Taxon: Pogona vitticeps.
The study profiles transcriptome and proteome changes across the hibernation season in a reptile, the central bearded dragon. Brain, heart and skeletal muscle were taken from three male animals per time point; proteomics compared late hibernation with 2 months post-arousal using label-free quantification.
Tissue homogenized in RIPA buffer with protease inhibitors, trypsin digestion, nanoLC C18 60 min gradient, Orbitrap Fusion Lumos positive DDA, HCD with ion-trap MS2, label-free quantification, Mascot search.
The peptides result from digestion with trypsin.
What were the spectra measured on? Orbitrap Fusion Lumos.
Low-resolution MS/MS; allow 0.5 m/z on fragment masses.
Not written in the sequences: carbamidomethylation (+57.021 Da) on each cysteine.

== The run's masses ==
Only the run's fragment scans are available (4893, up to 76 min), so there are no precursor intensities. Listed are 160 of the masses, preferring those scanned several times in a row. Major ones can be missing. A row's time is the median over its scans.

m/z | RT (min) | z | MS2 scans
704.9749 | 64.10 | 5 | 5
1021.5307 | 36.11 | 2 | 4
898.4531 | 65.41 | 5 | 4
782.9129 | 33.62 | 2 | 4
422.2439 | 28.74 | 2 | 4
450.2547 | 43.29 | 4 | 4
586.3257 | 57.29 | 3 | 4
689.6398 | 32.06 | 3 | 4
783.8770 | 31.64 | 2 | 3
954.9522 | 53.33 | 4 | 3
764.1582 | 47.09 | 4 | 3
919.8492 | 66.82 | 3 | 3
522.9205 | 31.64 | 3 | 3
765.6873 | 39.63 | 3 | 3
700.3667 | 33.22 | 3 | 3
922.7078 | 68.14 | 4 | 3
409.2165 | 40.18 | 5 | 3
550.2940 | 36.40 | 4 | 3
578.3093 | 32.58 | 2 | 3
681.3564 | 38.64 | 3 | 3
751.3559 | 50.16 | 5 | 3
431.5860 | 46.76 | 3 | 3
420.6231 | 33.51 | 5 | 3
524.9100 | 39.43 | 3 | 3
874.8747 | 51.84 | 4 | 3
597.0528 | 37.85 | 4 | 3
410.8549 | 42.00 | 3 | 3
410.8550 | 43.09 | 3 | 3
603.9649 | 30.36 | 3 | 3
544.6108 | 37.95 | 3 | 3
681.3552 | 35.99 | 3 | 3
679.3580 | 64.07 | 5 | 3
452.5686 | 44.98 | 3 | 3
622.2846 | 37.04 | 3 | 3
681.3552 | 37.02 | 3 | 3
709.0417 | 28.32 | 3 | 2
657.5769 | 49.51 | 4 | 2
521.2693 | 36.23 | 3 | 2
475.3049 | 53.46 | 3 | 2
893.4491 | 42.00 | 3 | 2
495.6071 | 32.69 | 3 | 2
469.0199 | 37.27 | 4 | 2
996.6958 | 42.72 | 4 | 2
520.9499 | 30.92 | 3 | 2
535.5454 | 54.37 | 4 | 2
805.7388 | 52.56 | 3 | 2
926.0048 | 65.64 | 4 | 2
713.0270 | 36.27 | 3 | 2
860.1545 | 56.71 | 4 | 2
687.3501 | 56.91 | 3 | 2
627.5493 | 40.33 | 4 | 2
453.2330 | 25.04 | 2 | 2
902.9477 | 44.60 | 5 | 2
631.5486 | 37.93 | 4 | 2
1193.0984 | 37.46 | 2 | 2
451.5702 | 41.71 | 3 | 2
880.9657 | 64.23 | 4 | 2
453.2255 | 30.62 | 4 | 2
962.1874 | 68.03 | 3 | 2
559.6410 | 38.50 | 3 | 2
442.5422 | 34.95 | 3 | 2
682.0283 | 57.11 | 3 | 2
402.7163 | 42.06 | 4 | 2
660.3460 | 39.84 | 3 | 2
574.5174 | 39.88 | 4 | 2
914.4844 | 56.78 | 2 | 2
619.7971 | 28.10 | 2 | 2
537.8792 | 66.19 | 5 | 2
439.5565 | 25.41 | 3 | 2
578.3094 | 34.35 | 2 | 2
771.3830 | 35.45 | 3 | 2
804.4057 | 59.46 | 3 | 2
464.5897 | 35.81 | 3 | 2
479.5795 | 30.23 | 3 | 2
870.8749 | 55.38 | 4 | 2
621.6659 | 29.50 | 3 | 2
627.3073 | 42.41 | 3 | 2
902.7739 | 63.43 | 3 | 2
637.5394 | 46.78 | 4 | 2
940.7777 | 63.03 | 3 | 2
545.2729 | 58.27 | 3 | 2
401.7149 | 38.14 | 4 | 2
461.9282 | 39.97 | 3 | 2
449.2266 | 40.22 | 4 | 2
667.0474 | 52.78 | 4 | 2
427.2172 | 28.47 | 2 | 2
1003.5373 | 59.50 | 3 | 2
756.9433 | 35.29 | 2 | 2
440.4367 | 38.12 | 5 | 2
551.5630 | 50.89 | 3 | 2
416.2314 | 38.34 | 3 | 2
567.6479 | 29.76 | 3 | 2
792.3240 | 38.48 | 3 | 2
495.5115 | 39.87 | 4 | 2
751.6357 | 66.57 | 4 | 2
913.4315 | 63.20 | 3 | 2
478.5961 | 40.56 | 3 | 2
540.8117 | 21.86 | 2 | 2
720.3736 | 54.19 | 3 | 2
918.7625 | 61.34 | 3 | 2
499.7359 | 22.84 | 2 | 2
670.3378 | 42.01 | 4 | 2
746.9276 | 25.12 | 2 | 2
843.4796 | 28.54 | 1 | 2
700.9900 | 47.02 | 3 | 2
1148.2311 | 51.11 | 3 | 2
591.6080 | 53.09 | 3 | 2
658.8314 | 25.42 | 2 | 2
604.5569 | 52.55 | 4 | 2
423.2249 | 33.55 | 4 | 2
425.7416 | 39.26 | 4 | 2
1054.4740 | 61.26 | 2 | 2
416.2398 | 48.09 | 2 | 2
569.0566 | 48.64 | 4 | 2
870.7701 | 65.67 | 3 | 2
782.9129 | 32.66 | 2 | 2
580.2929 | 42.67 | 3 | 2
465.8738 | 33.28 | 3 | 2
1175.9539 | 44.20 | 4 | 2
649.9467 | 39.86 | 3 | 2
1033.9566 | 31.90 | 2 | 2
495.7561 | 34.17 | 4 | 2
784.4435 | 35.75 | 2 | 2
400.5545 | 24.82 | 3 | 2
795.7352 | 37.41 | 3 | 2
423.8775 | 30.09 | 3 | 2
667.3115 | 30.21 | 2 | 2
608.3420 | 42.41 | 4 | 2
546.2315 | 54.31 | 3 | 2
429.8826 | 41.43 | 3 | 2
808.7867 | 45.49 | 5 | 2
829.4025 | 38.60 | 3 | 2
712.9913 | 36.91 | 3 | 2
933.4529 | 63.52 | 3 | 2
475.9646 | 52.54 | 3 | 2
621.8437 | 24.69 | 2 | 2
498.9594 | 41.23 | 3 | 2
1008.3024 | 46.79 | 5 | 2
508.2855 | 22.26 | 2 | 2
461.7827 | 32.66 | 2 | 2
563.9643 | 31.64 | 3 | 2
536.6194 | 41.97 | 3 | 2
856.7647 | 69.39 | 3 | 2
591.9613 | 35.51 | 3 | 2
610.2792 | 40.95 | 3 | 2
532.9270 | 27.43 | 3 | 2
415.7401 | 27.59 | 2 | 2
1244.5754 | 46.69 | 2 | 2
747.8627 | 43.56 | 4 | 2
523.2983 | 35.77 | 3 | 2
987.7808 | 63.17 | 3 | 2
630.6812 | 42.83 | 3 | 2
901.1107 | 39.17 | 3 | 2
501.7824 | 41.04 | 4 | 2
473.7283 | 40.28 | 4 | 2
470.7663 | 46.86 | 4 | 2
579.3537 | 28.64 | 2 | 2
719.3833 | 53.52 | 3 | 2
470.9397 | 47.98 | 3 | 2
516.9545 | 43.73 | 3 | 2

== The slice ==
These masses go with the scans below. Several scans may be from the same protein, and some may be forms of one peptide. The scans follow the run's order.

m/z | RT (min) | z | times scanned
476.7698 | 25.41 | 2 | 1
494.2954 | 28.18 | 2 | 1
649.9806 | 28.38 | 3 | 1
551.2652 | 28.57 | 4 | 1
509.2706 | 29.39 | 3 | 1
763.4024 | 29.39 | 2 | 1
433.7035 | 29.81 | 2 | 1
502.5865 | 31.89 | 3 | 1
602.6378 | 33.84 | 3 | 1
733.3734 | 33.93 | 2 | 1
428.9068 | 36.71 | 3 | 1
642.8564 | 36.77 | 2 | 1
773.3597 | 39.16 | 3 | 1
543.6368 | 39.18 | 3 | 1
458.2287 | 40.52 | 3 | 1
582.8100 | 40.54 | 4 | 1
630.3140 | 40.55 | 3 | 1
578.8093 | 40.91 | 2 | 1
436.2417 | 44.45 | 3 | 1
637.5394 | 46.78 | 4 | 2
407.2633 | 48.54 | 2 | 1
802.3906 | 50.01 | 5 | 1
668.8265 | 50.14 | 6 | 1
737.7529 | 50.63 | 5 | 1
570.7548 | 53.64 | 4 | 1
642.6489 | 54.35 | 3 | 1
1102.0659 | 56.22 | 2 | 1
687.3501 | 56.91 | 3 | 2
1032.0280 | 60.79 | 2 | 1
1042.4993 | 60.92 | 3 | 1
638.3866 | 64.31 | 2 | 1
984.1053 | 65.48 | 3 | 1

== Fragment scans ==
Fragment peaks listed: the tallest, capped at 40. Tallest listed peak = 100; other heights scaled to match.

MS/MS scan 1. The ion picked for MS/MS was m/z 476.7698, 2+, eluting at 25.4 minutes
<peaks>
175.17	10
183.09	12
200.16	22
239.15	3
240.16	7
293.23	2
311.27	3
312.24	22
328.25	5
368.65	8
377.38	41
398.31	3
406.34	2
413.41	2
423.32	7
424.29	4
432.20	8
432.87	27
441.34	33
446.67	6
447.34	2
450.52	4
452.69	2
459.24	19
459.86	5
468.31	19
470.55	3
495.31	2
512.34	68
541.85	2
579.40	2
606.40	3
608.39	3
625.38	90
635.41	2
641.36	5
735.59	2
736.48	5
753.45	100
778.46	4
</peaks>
Candidate sequences:
#1 AQKIAEHR (almost certain, 99%)
Ion assignments:
  175.17 y1
  183.09 b2-NH3
  200.16 b2
  311.27 b3-NH3
  312.24 y2
  328.25 b3
  377.38 y6++
  441.34 b4 or y3
  512.34 y4
  608.39 y5-NH3
  625.38 y5
  641.36 b6
  735.59 y6-H2O
  736.48 y6-NH3
  753.45 y6
  778.46 b7

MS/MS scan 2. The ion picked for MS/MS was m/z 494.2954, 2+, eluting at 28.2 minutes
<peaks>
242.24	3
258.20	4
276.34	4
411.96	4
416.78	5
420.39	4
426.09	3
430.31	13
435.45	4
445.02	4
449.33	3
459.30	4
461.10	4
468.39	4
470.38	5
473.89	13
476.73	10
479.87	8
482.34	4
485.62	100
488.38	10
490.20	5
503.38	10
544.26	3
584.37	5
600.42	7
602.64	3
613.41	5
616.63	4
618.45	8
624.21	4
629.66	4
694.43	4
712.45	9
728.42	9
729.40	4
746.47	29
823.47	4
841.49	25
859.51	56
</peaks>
Candidate sequences:
#1 KLQDKVEK (almost certain, 99%)
Ion assignments:
  242.24 b2
  258.20 y2-H2O
  276.34 y2
  430.31 y7++
  468.39 b4-NH3
  485.62 p-H2O++
  503.38 y4
  600.42 y5-H2O
  613.41 b5
  618.45 y5
  694.43 b6-H2O
  712.45 b6
  728.42 y6-H2O
  746.47 y6
  823.47 b7-H2O
  841.49 b7
  859.51 y7

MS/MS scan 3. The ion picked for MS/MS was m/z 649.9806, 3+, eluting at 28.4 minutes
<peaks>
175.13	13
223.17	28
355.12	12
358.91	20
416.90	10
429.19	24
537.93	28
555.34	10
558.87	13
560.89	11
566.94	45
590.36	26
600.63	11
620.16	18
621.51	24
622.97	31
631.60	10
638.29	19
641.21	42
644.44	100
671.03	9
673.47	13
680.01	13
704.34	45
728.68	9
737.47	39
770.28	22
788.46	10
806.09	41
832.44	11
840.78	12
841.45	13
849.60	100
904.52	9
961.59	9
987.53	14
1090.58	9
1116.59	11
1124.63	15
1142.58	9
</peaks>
Candidate sequences:
#1 SYSHQRVEEKNSEAQR (almost certain, 99%)
Ion assignments:
  175.13 y1
  223.17 a2
  416.90 y7++
  537.93 y13+++
  558.87 b9++
  566.94 y14+++
  590.36 y5
  622.97 b10++
  644.44 p-H2O+++
  671.03 b11-H2O++
  673.47 y11++
  680.01 b11++
  704.34 y6
  737.47 y12++
  806.09 y13++
  832.44 y7
  841.45 b7-NH3
  849.60 y14++
  961.59 y8
  987.53 b8
  1090.58 y9
  1116.59 b9

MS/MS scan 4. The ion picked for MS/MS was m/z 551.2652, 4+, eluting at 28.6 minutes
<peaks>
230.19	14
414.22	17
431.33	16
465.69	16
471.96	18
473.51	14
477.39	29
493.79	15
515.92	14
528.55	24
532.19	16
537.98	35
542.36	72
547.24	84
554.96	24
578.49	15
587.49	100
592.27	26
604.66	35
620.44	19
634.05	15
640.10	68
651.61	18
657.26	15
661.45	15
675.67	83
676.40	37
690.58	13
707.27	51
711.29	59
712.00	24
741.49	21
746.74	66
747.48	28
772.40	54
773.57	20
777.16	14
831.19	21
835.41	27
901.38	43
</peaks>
Candidate sequences:
#1 RGEAQDDEKPIQKDDSNTR (almost certain, 99%)
Ion assignments:
  414.22 b4
  477.39 y4
  537.98 b14+++
  542.36 b5
  578.49 y10-H2O++
  587.49 y10++
  592.27 y5
  620.44 b11++
  651.61 y11++
  657.26 b6
  707.27 y6
  772.40 b7
  831.19 y14++
  835.41 y7
  901.38 b8

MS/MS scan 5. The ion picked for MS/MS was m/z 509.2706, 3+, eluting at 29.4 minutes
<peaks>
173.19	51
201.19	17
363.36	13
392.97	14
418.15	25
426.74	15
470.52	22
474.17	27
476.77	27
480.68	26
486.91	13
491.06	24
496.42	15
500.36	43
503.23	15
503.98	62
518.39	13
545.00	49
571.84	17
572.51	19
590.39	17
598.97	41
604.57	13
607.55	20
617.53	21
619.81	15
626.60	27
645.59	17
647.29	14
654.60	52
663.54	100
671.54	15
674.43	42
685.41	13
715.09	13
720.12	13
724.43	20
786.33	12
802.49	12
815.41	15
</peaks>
Candidate sequences:
#1 SLEKEHQGVQATAK (almost certain, 99%)
Ion assignments:
  173.19 a2
  201.19 b2
  426.74 b7++
  470.52 y9++
  518.39 y5
  598.97 y11++
  604.57 b11++
  617.53 y6
  654.60 b12++ or y12-H2O++
  663.54 y12++
  674.43 y7
  720.12 y13++
  724.43 b6
  802.49 y8

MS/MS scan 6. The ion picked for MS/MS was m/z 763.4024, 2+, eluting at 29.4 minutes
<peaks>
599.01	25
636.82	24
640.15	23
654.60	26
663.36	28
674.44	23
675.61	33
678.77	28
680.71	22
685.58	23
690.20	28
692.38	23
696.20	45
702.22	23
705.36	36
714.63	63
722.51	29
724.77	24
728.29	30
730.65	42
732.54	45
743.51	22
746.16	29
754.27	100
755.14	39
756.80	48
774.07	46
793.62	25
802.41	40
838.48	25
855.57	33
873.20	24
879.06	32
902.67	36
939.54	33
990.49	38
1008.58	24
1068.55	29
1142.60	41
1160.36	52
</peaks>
Same neutral mass as scan 5, at another charge and at about the same time. Recurring here: scan 5's y7, y8, y11++ and y12++.
Candidate sequences:
#1 SLEKEHQGVQATAK (almost certain, 99%)
Ion assignments:
  599.01 y11++
  663.36 y12++
  674.44 y7
  754.27 p-H2O++
  802.41 y8
  939.54 y9
  990.49 b9-H2O
  1008.58 b9
  1068.55 y10

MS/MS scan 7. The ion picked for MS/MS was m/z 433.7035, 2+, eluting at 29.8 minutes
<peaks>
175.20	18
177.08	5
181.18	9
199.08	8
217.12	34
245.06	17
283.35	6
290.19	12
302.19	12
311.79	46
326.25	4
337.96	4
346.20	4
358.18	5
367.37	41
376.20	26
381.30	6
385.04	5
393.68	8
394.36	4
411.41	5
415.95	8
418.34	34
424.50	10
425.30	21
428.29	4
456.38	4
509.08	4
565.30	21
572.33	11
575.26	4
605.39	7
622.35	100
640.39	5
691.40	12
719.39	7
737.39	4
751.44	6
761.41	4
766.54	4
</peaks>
Candidate sequences:
#1 DEGFKDR (highly likely, 95%)
Ion assignments:
  175.20 y1
  217.12 a2
  245.06 b2
  283.35 y4++
  290.19 y2
  302.19 b3
  311.79 y5++
  367.37 y6-H2O++
  376.20 y6++
  418.34 y3
  424.50 p-H2O++
  565.30 y4
  605.39 y5-NH3
  622.35 y5
  751.44 y6

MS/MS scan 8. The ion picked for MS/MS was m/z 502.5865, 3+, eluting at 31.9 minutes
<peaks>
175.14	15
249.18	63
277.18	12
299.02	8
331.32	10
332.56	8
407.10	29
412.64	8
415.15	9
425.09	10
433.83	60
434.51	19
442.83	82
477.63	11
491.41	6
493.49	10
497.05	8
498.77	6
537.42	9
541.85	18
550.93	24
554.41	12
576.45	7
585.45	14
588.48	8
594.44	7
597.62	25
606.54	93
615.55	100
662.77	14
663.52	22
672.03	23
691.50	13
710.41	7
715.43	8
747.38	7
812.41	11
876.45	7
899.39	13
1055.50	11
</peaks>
Candidate sequences:
#1 YIETDPANRDRR (highly likely, 90%)
Ion assignments:
  175.14 y1
  249.18 a2
  277.18 b2
  331.32 y2
  433.83 y7-H2O++
  442.83 y7++
  491.41 y8-H2O++
  541.85 y9-H2O++
  550.93 y9++
  585.45 y4-NH3
  588.48 b10++
  594.44 a5
  606.54 y10-H2O++
  615.55 y10++
  672.03 y11++

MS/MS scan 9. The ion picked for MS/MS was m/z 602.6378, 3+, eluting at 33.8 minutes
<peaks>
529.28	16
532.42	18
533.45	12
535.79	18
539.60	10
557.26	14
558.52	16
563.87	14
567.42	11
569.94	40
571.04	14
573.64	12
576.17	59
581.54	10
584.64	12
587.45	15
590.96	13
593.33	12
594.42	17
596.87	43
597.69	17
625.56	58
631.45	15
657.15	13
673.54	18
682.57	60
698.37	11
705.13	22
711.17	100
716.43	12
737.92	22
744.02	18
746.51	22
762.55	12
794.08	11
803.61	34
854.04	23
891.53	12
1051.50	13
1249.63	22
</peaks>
Candidate sequences:
#1 VTNKNPTCEMVKQTR (almost certain, 99%)
Ion assignments:
  532.42 y4
  557.26 b5
  569.94 y14+++
  596.87 p-H2O+++
  625.56 y10++
  631.45 y5
  673.54 y11-H2O++
  682.57 y11++
  746.51 y12++
  762.55 y6
  803.61 y13++
  854.04 y14++
  891.53 y7
  1051.50 y8
  1249.63 y10

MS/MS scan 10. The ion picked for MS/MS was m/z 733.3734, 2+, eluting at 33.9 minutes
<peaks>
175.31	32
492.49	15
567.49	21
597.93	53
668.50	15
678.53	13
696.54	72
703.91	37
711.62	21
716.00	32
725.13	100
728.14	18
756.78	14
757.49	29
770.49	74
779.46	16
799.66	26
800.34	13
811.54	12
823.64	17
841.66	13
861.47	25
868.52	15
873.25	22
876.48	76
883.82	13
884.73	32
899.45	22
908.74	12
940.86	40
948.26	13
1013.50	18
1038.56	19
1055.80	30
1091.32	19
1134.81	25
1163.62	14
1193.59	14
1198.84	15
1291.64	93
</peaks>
Candidate sequences:
#1 GVDRVQDEYTKR (almost certain, 99%)
Ion assignments:
  175.31 y1
  567.49 y4
  597.93 y9++
  678.53 y5-H2O
  696.54 y5
  770.49 b7
  811.54 y6
  899.45 b8
  1038.56 y8
  1163.62 b10
  1291.64 b11

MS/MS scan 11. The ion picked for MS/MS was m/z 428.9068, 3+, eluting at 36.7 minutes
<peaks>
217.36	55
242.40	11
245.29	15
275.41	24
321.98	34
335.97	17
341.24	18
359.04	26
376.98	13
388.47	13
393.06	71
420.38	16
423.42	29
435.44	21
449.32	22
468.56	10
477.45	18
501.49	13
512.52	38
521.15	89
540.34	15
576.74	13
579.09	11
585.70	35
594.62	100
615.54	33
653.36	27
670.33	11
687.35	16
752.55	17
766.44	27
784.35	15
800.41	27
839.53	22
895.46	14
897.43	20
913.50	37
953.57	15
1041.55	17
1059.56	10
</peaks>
Candidate sequences:
#1 PFSNSHNLLKK (almost certain, 99%)
Ion assignments:
  217.36 a2
  245.29 b2
  275.41 y2
  335.97 b6++
  376.98 y6++
  388.47 y3
  393.06 b7++
  420.38 y7++
  449.32 b8++
  468.56 y8-H2O++
  477.45 y8++
  501.49 y4
  521.15 y9++
  594.62 y10++
  615.54 y5
  670.33 b6
  752.55 y6
  766.44 b7-H2O
  784.35 b7
  839.53 y7
  897.43 b8
  953.57 y8

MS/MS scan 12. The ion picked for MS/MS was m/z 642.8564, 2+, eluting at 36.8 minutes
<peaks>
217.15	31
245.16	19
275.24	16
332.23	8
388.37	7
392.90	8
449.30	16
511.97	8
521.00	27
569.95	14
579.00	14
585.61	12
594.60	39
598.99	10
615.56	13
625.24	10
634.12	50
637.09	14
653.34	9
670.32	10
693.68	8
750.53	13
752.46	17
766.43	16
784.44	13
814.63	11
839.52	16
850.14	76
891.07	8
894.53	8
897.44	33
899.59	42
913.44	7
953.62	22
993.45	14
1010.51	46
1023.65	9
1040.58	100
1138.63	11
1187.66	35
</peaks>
Same neutral mass as scan 11, at another charge and at about the same time. The peaks in common include scan 11's y2, y3, y5, y6, y7, y8, y9++ and y10++.
Candidate sequences:
#1 PFSNSHNLLKK (almost certain, 99%)
Ion assignments:
  217.15 a2
  245.16 b2
  275.24 y2
  332.23 b3
  388.37 y3
  392.90 b7++
  449.30 b8++
  511.97 y9-H2O++
  521.00 y9++
  569.95 b10++
  594.60 y10++
  615.56 y5
  634.12 p-H2O++
  653.34 b6-NH3
  670.32 b6
  752.46 y6
  766.43 b7-H2O
  784.44 b7
  839.52 y7
  897.44 b8
  953.62 y8
  993.45 b9-NH3
  1010.51 b9
  1023.65 y9-NH3
  1040.58 y9
  1138.63 b10
  1187.66 y10

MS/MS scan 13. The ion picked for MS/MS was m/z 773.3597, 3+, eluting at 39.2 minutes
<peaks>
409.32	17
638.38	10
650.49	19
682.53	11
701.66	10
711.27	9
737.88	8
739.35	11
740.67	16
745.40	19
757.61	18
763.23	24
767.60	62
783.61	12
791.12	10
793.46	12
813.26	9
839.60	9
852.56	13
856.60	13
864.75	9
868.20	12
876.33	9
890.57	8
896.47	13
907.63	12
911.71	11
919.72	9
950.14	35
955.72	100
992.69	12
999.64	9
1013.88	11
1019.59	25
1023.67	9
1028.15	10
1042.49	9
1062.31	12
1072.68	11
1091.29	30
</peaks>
Candidate sequences:
#1 FSSRESVPETSRSEGASDFSR (almost certain, 99%)
Ion assignments:
  409.32 y3
  650.49 y12++
  682.53 y6 or b12++
  739.35 y7
  767.60 p-H2O+++
  793.46 b7
  813.26 y15++
  856.60 y16++
  890.57 b8
  955.72 b18++ or y9
  1019.59 b9
  1042.49 y19++
  1072.68 b20++

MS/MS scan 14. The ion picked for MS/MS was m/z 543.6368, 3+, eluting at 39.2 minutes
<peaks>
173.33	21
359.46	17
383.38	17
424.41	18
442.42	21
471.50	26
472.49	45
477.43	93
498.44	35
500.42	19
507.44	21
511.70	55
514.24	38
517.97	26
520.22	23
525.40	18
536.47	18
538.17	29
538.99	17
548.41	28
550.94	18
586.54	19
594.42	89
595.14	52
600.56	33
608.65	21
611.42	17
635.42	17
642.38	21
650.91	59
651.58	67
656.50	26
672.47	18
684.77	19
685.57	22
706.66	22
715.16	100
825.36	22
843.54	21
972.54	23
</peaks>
Candidate sequences:
#1 AEKLSQENEKLLAR (almost certain, 99%)
Ion assignments:
  359.46 y3
  424.41 b4-H2O or b11+++
  442.42 b4
  472.49 y4
  477.43 y12+++
  520.22 y13+++
  550.94 y9++
  594.42 y10++
  600.56 y5
  650.91 y11++
  715.16 y12++
  843.54 y7
  972.54 y8

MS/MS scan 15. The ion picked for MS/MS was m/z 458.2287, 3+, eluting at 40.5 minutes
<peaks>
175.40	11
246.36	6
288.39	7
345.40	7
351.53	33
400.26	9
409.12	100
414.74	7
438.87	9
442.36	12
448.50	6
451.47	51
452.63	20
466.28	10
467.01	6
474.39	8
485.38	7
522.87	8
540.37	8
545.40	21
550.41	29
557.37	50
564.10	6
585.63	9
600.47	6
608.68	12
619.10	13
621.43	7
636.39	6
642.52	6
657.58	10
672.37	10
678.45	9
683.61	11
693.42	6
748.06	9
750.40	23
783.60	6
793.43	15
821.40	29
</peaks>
Candidate sequences:
#1 RGLDDDRPSWR (almost certain, 99%)
Ion assignments:
  351.53 y5++
  409.12 y6++
  414.74 b7++
  442.36 b4
  466.28 y7++
  540.37 b5-NH3
  545.40 y4
  557.37 b5
  672.37 b6

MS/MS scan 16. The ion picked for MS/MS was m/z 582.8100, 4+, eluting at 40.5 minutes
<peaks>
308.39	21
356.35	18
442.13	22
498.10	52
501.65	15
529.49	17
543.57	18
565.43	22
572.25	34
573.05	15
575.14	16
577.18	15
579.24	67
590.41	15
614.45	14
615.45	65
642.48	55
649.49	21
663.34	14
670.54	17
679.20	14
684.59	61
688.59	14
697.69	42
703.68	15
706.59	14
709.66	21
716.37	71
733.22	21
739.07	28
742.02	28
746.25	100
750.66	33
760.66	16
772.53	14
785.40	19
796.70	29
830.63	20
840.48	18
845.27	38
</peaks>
Candidate sequences:
#1 LALTREANSKAEQSITPDQQK (highly likely, 90%)
Ion assignments:
  308.39 y5++
  572.25 b16+++
  615.45 y5
  684.59 b6
  716.37 y6
  750.66 b14++

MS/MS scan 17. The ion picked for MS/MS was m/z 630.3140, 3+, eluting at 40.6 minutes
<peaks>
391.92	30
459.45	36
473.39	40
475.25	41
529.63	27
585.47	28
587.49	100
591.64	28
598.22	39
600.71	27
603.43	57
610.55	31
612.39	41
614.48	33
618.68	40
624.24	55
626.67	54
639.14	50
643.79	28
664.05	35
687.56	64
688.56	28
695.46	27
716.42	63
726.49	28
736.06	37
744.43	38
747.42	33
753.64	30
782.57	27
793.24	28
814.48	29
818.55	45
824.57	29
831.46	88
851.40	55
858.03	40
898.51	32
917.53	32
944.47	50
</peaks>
Candidate sequences:
#1 SSQVRHSYIDLQGNER (almost certain, 99%)
Ion assignments:
  391.92 b7++ or b10+++
  473.39 b8++
  475.25 y4
  587.49 b10++
  598.22 y10++
  603.43 y5
  643.79 b11++
  695.46 b6
  716.42 y6
  744.43 y12++
  782.57 b7
  814.48 y7-NH3
  831.46 y7
  858.03 y14++ or b15++
  944.47 y8

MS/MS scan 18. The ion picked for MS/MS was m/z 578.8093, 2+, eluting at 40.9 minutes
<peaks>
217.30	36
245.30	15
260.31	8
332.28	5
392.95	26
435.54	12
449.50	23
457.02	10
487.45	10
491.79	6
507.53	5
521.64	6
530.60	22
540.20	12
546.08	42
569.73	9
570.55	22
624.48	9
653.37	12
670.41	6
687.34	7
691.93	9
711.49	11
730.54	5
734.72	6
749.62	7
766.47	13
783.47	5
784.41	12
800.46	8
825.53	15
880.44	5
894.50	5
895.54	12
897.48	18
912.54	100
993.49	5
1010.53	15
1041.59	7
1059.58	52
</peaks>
Against scan 12, the neutral mass is about 128.09 Da lighter. The peaks in common include scan 12's b2, b3, b6, b7, b7++, b8, b8++ and b9. Shifted by that mass: scan 12's y3 to 260.31 (y2 here), y5 to 487.45 (y4 here), y6 to 624.48 (y5 here), y7 to 711.49 (y6 here), y8 to 825.53 (y7 here).
Candidate sequences:
#1 PFSNSHNLLK (almost certain, 99%)
Ion assignments:
  217.30 a2
  245.30 b2
  260.31 y2
  332.28 b3
  392.95 b7++
  449.50 b8++
  457.02 y8++
  487.45 y4
  530.60 y9++
  569.73 p-H2O++
  624.48 y5
  653.37 b6-NH3
  670.41 b6
  711.49 y6
  766.47 b7-H2O
  784.41 b7
  825.53 y7
  880.44 b8-NH3
  894.50 y8-H2O
  895.54 y8-NH3
  897.48 b8
  912.54 y8
  993.49 b9-NH3
  1010.53 b9
  1041.59 y9-H2O
  1059.58 y9

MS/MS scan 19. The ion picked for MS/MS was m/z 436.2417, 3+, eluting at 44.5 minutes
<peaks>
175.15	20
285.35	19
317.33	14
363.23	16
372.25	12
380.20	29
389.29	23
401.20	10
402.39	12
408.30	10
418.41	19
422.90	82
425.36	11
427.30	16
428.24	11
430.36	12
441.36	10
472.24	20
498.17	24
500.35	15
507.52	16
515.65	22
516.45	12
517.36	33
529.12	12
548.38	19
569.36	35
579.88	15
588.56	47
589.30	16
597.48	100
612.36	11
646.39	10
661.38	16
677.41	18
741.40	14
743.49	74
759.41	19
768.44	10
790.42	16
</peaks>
Candidate sequences:
#1 IYRDLEQTIR (almost certain, 99%)
Ion assignments:
  175.15 y1
  372.25 y3-NH3
  380.20 y6++
  389.29 y3
  430.36 p-H2O+++
  500.35 y4-NH3
  517.36 y4
  548.38 b4
  588.56 y9-H2O++
  597.48 y9++
  646.39 y5
  661.38 b5
  759.41 y6
  790.42 b6

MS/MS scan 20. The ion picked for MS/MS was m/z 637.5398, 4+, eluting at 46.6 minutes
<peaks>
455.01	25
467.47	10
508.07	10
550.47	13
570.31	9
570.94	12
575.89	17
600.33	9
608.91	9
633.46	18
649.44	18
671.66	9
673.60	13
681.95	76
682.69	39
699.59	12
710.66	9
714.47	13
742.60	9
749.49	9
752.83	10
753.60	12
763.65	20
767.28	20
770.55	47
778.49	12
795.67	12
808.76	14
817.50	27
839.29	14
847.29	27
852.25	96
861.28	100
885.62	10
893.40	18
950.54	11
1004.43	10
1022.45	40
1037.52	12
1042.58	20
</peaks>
Candidate sequences:
#1 KNFCVEDEYPDLSVHNNHMAK (almost certain, 99%)
Ion assignments:
  550.47 b4
  575.89 y10++
  600.33 y5
  649.44 b5
  681.95 y12++
  699.59 b11++
  714.47 y6
  763.65 y13++
  778.49 b6
  885.62 y15++
  893.40 b7
  950.54 y8
  1004.43 b8-H2O
  1022.45 b8
  1037.52 y9

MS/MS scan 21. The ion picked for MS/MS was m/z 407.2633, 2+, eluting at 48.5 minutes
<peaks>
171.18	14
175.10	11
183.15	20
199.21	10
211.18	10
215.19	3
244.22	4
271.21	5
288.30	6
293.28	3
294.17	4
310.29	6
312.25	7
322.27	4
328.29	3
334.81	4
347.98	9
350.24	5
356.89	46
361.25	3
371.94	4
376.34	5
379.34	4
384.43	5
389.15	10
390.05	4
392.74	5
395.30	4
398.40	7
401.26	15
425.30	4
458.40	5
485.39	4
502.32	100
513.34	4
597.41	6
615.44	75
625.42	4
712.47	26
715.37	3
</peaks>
Candidate sequences:
#1 TPITLIR (almost certain, 99%)
Ion assignments:
  171.18 a2
  175.10 y1
  199.21 b2
  271.21 y2-NH3
  288.30 y2
  294.17 b3-H2O
  312.25 b3
  347.98 y6-H2O++
  356.89 y6++
  395.30 b4-H2O
  401.26 y3
  485.39 y4-NH3
  502.32 y4
  597.41 y5-H2O
  615.44 y5
  712.47 y6

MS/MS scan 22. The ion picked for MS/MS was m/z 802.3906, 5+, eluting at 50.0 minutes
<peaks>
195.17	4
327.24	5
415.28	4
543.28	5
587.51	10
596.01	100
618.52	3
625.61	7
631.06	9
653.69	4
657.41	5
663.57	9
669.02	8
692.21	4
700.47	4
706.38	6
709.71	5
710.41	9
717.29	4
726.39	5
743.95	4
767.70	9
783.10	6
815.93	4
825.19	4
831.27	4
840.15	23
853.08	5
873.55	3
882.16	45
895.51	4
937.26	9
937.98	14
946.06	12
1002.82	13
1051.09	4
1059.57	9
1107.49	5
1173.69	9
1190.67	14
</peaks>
Candidate sequences:
#1 HGGYKPSDQHKTDLNPDNLQGGDDLDPNYVLSSRVR (almost certain, 99%)
Ion assignments:
  195.17 b2
  415.28 b4
  543.28 b5
  596.01 y10++
  618.52 b11++
  700.47 y6-NH3
  717.29 y6
  726.39 b13++
  767.70 y13++
  783.10 b14++
  840.15 b15++
  882.16 y16++
  946.06 b17++ or y17++
  1002.82 y18++ or b18++
  1059.57 y19++ or b19++
  1107.49 b10
  1173.69 y10-NH3
  1190.67 y10

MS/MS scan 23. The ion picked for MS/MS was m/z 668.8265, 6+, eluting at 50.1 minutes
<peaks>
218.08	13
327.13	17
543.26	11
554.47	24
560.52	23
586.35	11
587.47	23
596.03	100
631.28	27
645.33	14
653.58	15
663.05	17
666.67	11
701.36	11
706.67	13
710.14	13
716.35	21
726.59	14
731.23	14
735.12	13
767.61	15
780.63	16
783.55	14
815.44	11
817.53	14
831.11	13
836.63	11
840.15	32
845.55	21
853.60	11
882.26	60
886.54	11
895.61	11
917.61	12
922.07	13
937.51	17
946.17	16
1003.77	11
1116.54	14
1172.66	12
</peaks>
Same neutral mass as scan 22, in a different charge state and at about the same time. Recurring here: that scan's b5, b13++, b15++, y10++, y13++ and y16++.
Candidate sequences:
#1 HGGYKPSDQHKTDLNPDNLQGGDDLDPNYVLSSRVR (highly likely, 90%)
Ion assignments:
  543.26 b5
  554.47 b10++
  586.35 y5-H2O
  596.03 y10++
  653.58 y11++
  726.59 b13++
  767.61 y13++
  840.15 b15++
  882.26 y16++
  946.17 b17++ or y17++
  1172.66 y10-H2O

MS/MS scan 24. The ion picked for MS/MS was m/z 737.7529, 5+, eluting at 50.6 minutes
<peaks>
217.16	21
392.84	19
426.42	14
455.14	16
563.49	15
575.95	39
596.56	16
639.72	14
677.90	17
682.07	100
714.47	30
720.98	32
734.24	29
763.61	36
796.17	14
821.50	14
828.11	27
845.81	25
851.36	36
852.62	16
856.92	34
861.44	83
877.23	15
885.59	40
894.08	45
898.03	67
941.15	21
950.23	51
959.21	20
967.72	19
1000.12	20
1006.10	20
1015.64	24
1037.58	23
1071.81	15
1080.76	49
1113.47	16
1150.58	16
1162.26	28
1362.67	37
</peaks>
Relative to scan 20, this peptide measures about 1137.60 Da heavier. Shared peaks include scan 20's y6, y9, y10++, y12++, y13++ and y15++.
Candidate sequences:
#1 PFSNSHNLLKKNFCVEDEYPDLSVHNNHMAK (highly likely, 90%)
Ion assignments:
  217.16 a2
  392.84 b7++
  426.42 y7++
  575.95 y10++
  596.56 b15+++
  639.72 b16+++
  677.90 b17+++
  682.07 y12++
  714.47 y6
  720.98 b18+++
  734.24 p-H2O^5
  763.61 y13++
  828.11 y14++
  845.81 b21+++
  851.36 y7
  885.59 y15++
  894.08 b15++
  941.15 y16-H2O++
  950.23 y16++ or y8
  1006.10 y25+++
  1037.58 y9
  1071.81 b18-H2O++
  1080.76 b18++ or y27+++
  1150.58 y10
  1162.26 b19++
  1362.67 y12

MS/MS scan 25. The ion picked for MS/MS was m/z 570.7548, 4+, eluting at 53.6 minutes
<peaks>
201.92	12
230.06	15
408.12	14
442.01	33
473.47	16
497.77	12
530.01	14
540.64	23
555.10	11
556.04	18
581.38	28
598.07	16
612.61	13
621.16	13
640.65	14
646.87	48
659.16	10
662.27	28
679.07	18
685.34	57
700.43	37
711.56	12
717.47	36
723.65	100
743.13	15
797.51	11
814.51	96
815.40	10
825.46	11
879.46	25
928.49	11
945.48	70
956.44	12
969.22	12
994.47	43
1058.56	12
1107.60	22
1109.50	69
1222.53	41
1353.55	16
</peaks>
Candidate sequences:
#1 IDDGYRLCNDLMNCVHER (highly likely, 90%)
Ion assignments:
  473.47 y7++
  530.01 y8++
  700.43 y5
  797.51 y6-NH3
  814.51 y6
  815.40 y6 isotope
  928.49 y7-NH3
  945.48 y7
  969.22 y15++
  1058.56 y8
  1107.60 b9
  1222.53 b10

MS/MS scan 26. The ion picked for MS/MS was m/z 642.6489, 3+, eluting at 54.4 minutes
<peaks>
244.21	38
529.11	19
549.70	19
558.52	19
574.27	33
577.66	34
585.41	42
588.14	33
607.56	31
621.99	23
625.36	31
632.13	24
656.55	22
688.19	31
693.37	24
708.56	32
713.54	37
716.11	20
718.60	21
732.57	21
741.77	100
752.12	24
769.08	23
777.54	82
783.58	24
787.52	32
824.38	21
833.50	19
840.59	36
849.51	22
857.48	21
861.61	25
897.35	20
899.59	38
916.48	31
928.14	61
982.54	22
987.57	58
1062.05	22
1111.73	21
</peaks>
Candidate sequences:
#1 AGDEAGYFKAEMAPIEVK (almost certain, 99%)
Ion assignments:
  244.21 b3
  558.52 y10++
  585.41 y5
  632.13 y11++
  656.55 y6
  713.54 y12++
  741.77 y13++
  777.54 y14++
  787.52 y7
  899.59 y16++
  916.48 y8
  928.14 y17++
  987.57 y9

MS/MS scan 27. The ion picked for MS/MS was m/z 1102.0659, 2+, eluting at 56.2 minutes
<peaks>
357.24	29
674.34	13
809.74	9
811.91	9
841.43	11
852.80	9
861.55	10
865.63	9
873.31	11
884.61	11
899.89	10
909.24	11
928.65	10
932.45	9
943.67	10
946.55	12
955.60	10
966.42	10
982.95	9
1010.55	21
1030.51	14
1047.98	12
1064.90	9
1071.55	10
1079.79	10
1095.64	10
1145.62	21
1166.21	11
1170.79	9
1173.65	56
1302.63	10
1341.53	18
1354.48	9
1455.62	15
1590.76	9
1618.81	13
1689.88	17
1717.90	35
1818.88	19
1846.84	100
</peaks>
Candidate sequences:
#1 GRLDNGQVGLYPANYVEPIQ (highly likely, 90%)
Ion assignments:
  357.24 y3
  1010.55 b10
  1030.51 y9
  1145.62 a11
  1173.65 b11
  1455.62 b14
  1590.76 y14
  1618.81 b15
  1689.88 a16
  1717.90 b16
  1818.88 a17
  1846.84 b17

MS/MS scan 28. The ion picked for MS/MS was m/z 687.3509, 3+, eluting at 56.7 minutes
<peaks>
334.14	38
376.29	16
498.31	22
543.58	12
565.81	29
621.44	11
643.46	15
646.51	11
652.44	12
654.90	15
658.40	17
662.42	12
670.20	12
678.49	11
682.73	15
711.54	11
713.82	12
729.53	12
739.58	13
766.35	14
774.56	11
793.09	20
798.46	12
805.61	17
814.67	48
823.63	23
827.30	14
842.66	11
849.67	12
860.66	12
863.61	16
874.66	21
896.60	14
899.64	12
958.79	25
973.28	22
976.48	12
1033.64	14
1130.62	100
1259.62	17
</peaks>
Candidate sequences:
#1 SMDVPGTLEPPLLEDYKR (highly likely, 90%)
Ion assignments:
  334.14 b3
  543.58 y14+++
  565.81 y9++
  621.44 y10-H2O++
  658.40 y17+++
  766.35 y13++
  814.67 y14++
  1033.64 y8
  1130.62 y9
  1259.62 y10

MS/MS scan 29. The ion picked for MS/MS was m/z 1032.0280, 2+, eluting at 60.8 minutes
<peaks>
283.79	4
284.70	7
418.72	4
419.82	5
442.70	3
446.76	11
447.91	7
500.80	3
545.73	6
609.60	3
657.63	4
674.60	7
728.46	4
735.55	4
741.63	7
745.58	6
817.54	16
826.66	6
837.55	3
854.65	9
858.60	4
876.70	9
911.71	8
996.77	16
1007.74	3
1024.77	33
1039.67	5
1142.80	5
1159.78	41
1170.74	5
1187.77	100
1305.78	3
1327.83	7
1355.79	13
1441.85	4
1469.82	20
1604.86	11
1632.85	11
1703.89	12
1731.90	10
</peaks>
Candidate sequences:
#1 GRLDNGQLGLYPANYVEAI (almost certain, 99%)
Ion assignments:
  735.55 b14++
  741.63 b7
  826.66 a8
  837.55 b8-NH3
  854.65 b8
  858.60 y8-H2O
  876.70 y8
  911.71 b9
  996.77 a10
  1007.74 b10-NH3
  1024.77 b10
  1039.67 y9
  1159.78 a11
  1170.74 b11-NH3
  1187.77 b11
  1305.78 y12-NH3
  1327.83 a13
  1355.79 b13
  1441.85 a14
  1469.82 b14
  1604.86 y15-NH3 or a15
  1632.85 b15
  1703.89 a16
  1731.90 b16

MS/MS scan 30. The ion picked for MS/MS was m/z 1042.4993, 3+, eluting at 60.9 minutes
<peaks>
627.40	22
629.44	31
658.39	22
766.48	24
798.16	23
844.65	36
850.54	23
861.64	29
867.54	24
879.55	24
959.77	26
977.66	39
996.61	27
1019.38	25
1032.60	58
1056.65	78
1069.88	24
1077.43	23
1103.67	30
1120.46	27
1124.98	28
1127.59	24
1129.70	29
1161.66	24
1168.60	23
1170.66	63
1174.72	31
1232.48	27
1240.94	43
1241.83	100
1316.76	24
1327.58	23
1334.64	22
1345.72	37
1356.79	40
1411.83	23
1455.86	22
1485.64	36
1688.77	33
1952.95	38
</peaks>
Candidate sequences:
#1 NTSGPGMPMNWPQLEEWNPDATQVVAKK (highly likely, 90%)
Ion assignments:
  627.40 b7-H2O
  844.65 y8
  959.77 y9
  1056.65 y10
  1069.88 y18++
  1170.66 y11
  1232.48 y21-H2O++ or y21-NH3++
  1240.94 y21++
  1356.79 y12
  1455.86 y26++
  1485.64 y13
  1952.95 y17

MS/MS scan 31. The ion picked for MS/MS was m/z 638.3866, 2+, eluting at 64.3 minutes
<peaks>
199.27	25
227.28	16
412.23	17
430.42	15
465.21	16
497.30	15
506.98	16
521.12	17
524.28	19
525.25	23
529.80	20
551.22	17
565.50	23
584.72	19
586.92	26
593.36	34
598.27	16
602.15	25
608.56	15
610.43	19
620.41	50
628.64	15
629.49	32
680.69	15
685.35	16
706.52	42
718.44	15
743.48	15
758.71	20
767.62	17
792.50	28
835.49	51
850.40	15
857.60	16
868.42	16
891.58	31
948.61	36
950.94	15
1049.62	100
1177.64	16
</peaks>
Candidate sequences:
#1 ILTLELYAALR (highly likely, 95%)
Ion assignments:
  199.27 a2
  227.28 b2
  412.23 y4-H2O
  430.42 y4
  525.25 y9++
  593.36 y5
  629.49 p-H2O++
  706.52 y6
  835.49 y7
  948.61 y8
  1049.62 y9

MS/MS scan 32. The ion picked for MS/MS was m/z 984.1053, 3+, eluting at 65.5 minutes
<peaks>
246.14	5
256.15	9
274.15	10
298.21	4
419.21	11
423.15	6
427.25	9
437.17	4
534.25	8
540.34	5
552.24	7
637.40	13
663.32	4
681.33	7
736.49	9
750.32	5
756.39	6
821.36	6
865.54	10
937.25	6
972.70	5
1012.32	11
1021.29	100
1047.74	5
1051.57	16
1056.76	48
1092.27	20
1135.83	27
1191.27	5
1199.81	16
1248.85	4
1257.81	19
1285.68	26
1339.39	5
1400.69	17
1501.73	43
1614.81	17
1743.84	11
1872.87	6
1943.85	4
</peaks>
Candidate sequences:
#1 [Acetyl]-SGSYDESAAPAEEITDSFWEVGNYKR (almost certain, 99%)
Ion assignments:
  246.14 a3
  256.15 b3-H2O
  274.15 b3
  419.21 b4-H2O
  437.17 b4
  534.25 b5-H2O
  552.24 b5
  637.40 y5
  663.32 b6-H2O
  681.33 b6
  736.49 y6
  750.32 b7-H2O
  821.36 b8-H2O
  865.54 y7
  937.25 y15++
  972.70 y16++
  1012.32 y17-H2O++ or y17-NH3++
  1021.29 y17++
  1047.74 y18-H2O++
  1051.57 y8
  1056.76 y18++
  1092.27 y19++
  1135.83 y20++
  1191.27 y21-H2O++
  1199.81 y21++
  1248.85 y22-H2O++
  1257.81 y22++
  1285.68 y10
  1339.39 y23++
  1400.69 y11
  1501.73 y12
  1614.81 y13
  1743.84 y14
  1872.87 y15
  1943.85 y16

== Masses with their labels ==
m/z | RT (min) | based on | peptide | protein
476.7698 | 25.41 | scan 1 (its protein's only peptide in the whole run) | AQKIAEHR | ST13 (rests on one peptide)
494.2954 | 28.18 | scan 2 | KLQDKVEK | PACSIN1
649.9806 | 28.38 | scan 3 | SYSHQRVEEKNSEAQR | FAM171A2
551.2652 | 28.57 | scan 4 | RGEAQDDEKPIQKDDSNTR | EIF3A
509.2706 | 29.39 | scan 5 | SLEKEHQGVQATAK | SPECC1
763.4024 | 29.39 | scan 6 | SLEKEHQGVQATAK | SPECC1
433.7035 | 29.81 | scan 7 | DEGFKDR | SV2A
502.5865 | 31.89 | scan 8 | YIETDPANRDRR | GSN
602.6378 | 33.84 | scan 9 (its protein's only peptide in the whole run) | VTNKNPTCEMVKQTR | CCN3 (rests on one peptide)
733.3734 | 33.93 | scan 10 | GVDRVQDEYTKR | SV2A
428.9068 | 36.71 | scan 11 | PFSNSHNLLKK | CKB
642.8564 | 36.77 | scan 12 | PFSNSHNLLKK | CKB
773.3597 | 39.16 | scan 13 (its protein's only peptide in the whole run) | FSSRESVPETSRSEGASDFSR | SLC12A6 (rests on one peptide)
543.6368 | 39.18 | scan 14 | AEKLSQENEKLLAR | SPECC1
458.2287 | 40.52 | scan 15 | RGLDDDRPSWR | EIF3A
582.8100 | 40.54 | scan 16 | LALTREANSKAEQSITPDQQK | PACSIN1
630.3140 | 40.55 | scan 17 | SSQVRHSYIDLQGNER | FAM171A2
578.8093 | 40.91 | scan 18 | PFSNSHNLLK | CKB
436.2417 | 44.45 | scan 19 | IYRDLEQTIR | PACSIN1
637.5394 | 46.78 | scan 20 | KNFCVEDEYPDLSVHNNHMAK | CKB
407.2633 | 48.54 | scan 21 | TPITLIR | GSN
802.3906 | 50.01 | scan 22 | HGGYKPSDQHKTDLNPDNLQGGDDLDPNYVLSSRVR | CKB
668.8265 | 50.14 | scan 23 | HGGYKPSDQHKTDLNPDNLQGGDDLDPNYVLSSRVR | CKB
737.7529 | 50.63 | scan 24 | PFSNSHNLLKKNFCVEDEYPDLSVHNNHMAK | CKB
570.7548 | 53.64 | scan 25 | IDDGYRLCNDLMNCVHER | PACSIN1
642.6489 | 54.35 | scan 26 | AGDEAGYFKAEMAPIEVK | ACAA2
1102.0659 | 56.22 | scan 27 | GRLDNGQVGLYPANYVEPIQ | PACSIN2
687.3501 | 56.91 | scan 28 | SMDVPGTLEPPLLEDYKR | FAM171A2
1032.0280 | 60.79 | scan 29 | GRLDNGQLGLYPANYVEAI | PACSIN1
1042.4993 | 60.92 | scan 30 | NTSGPGMPMNWPQLEEWNPDATQVVAKK | PACSIN1
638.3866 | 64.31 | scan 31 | ILTLELYAALR | CKB
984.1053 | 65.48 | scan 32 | [Acetyl]-SGSYDESAAPAEEITDSFWEVGNYKR | PACSIN1

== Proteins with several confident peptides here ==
- Scans 2, 16, 19, 25, 29, 30 and 32: 7 peptides of Protein kinase C and casein kinase substrate in neurons protein 1 isoform X1 (PACSIN1, A0ABM5G786). These scans cover residues 2-27, 32-49, 169-197, 267-276, 289-316 and 427-445 of its 445 residues.
- Scans 3, 17 and 28: 3 peptides of Protein FAM171A2 isoform X1 (FAM171A2, A0A6J0U2Y1). These scans cover residues 458-491 and 698-713 of its 856 residues.
- Scans 4 and 15: 2 peptides of Eukaryotic translation initiation factor 3 subunit A (EIF3A, A0ABM5G1Q7). These scans cover residues 920-938 and 1069-1079 of its 1446 residues.
- Scans 5, 6 and 14: 2 peptides of Cytospin-B isoform X1 (SPECC1, A0ABM5ENK7). These scans cover residues 468-481 and 532-545 of its 1098 residues.
- Scans 7 and 10: 2 peptides of Synaptic vesicle glycoprotein 2A (SV2A, A0A6J0TZC1). These scans cover residues 2-8 and 33-44 of its 730 residues.
- Scans 8 and 21: 2 peptides of Gelsolin (GSN, A0ABM5F7C1). These scans cover residues 701-719 of its 753 residues.
- Scans 11, 12, 18, 20, 22, 23, 24 and 31: 6 peptides of creatine kinase (CKB, A0A6J0V223). These scans cover residues 2-43 and 97-132 of its 381 residues.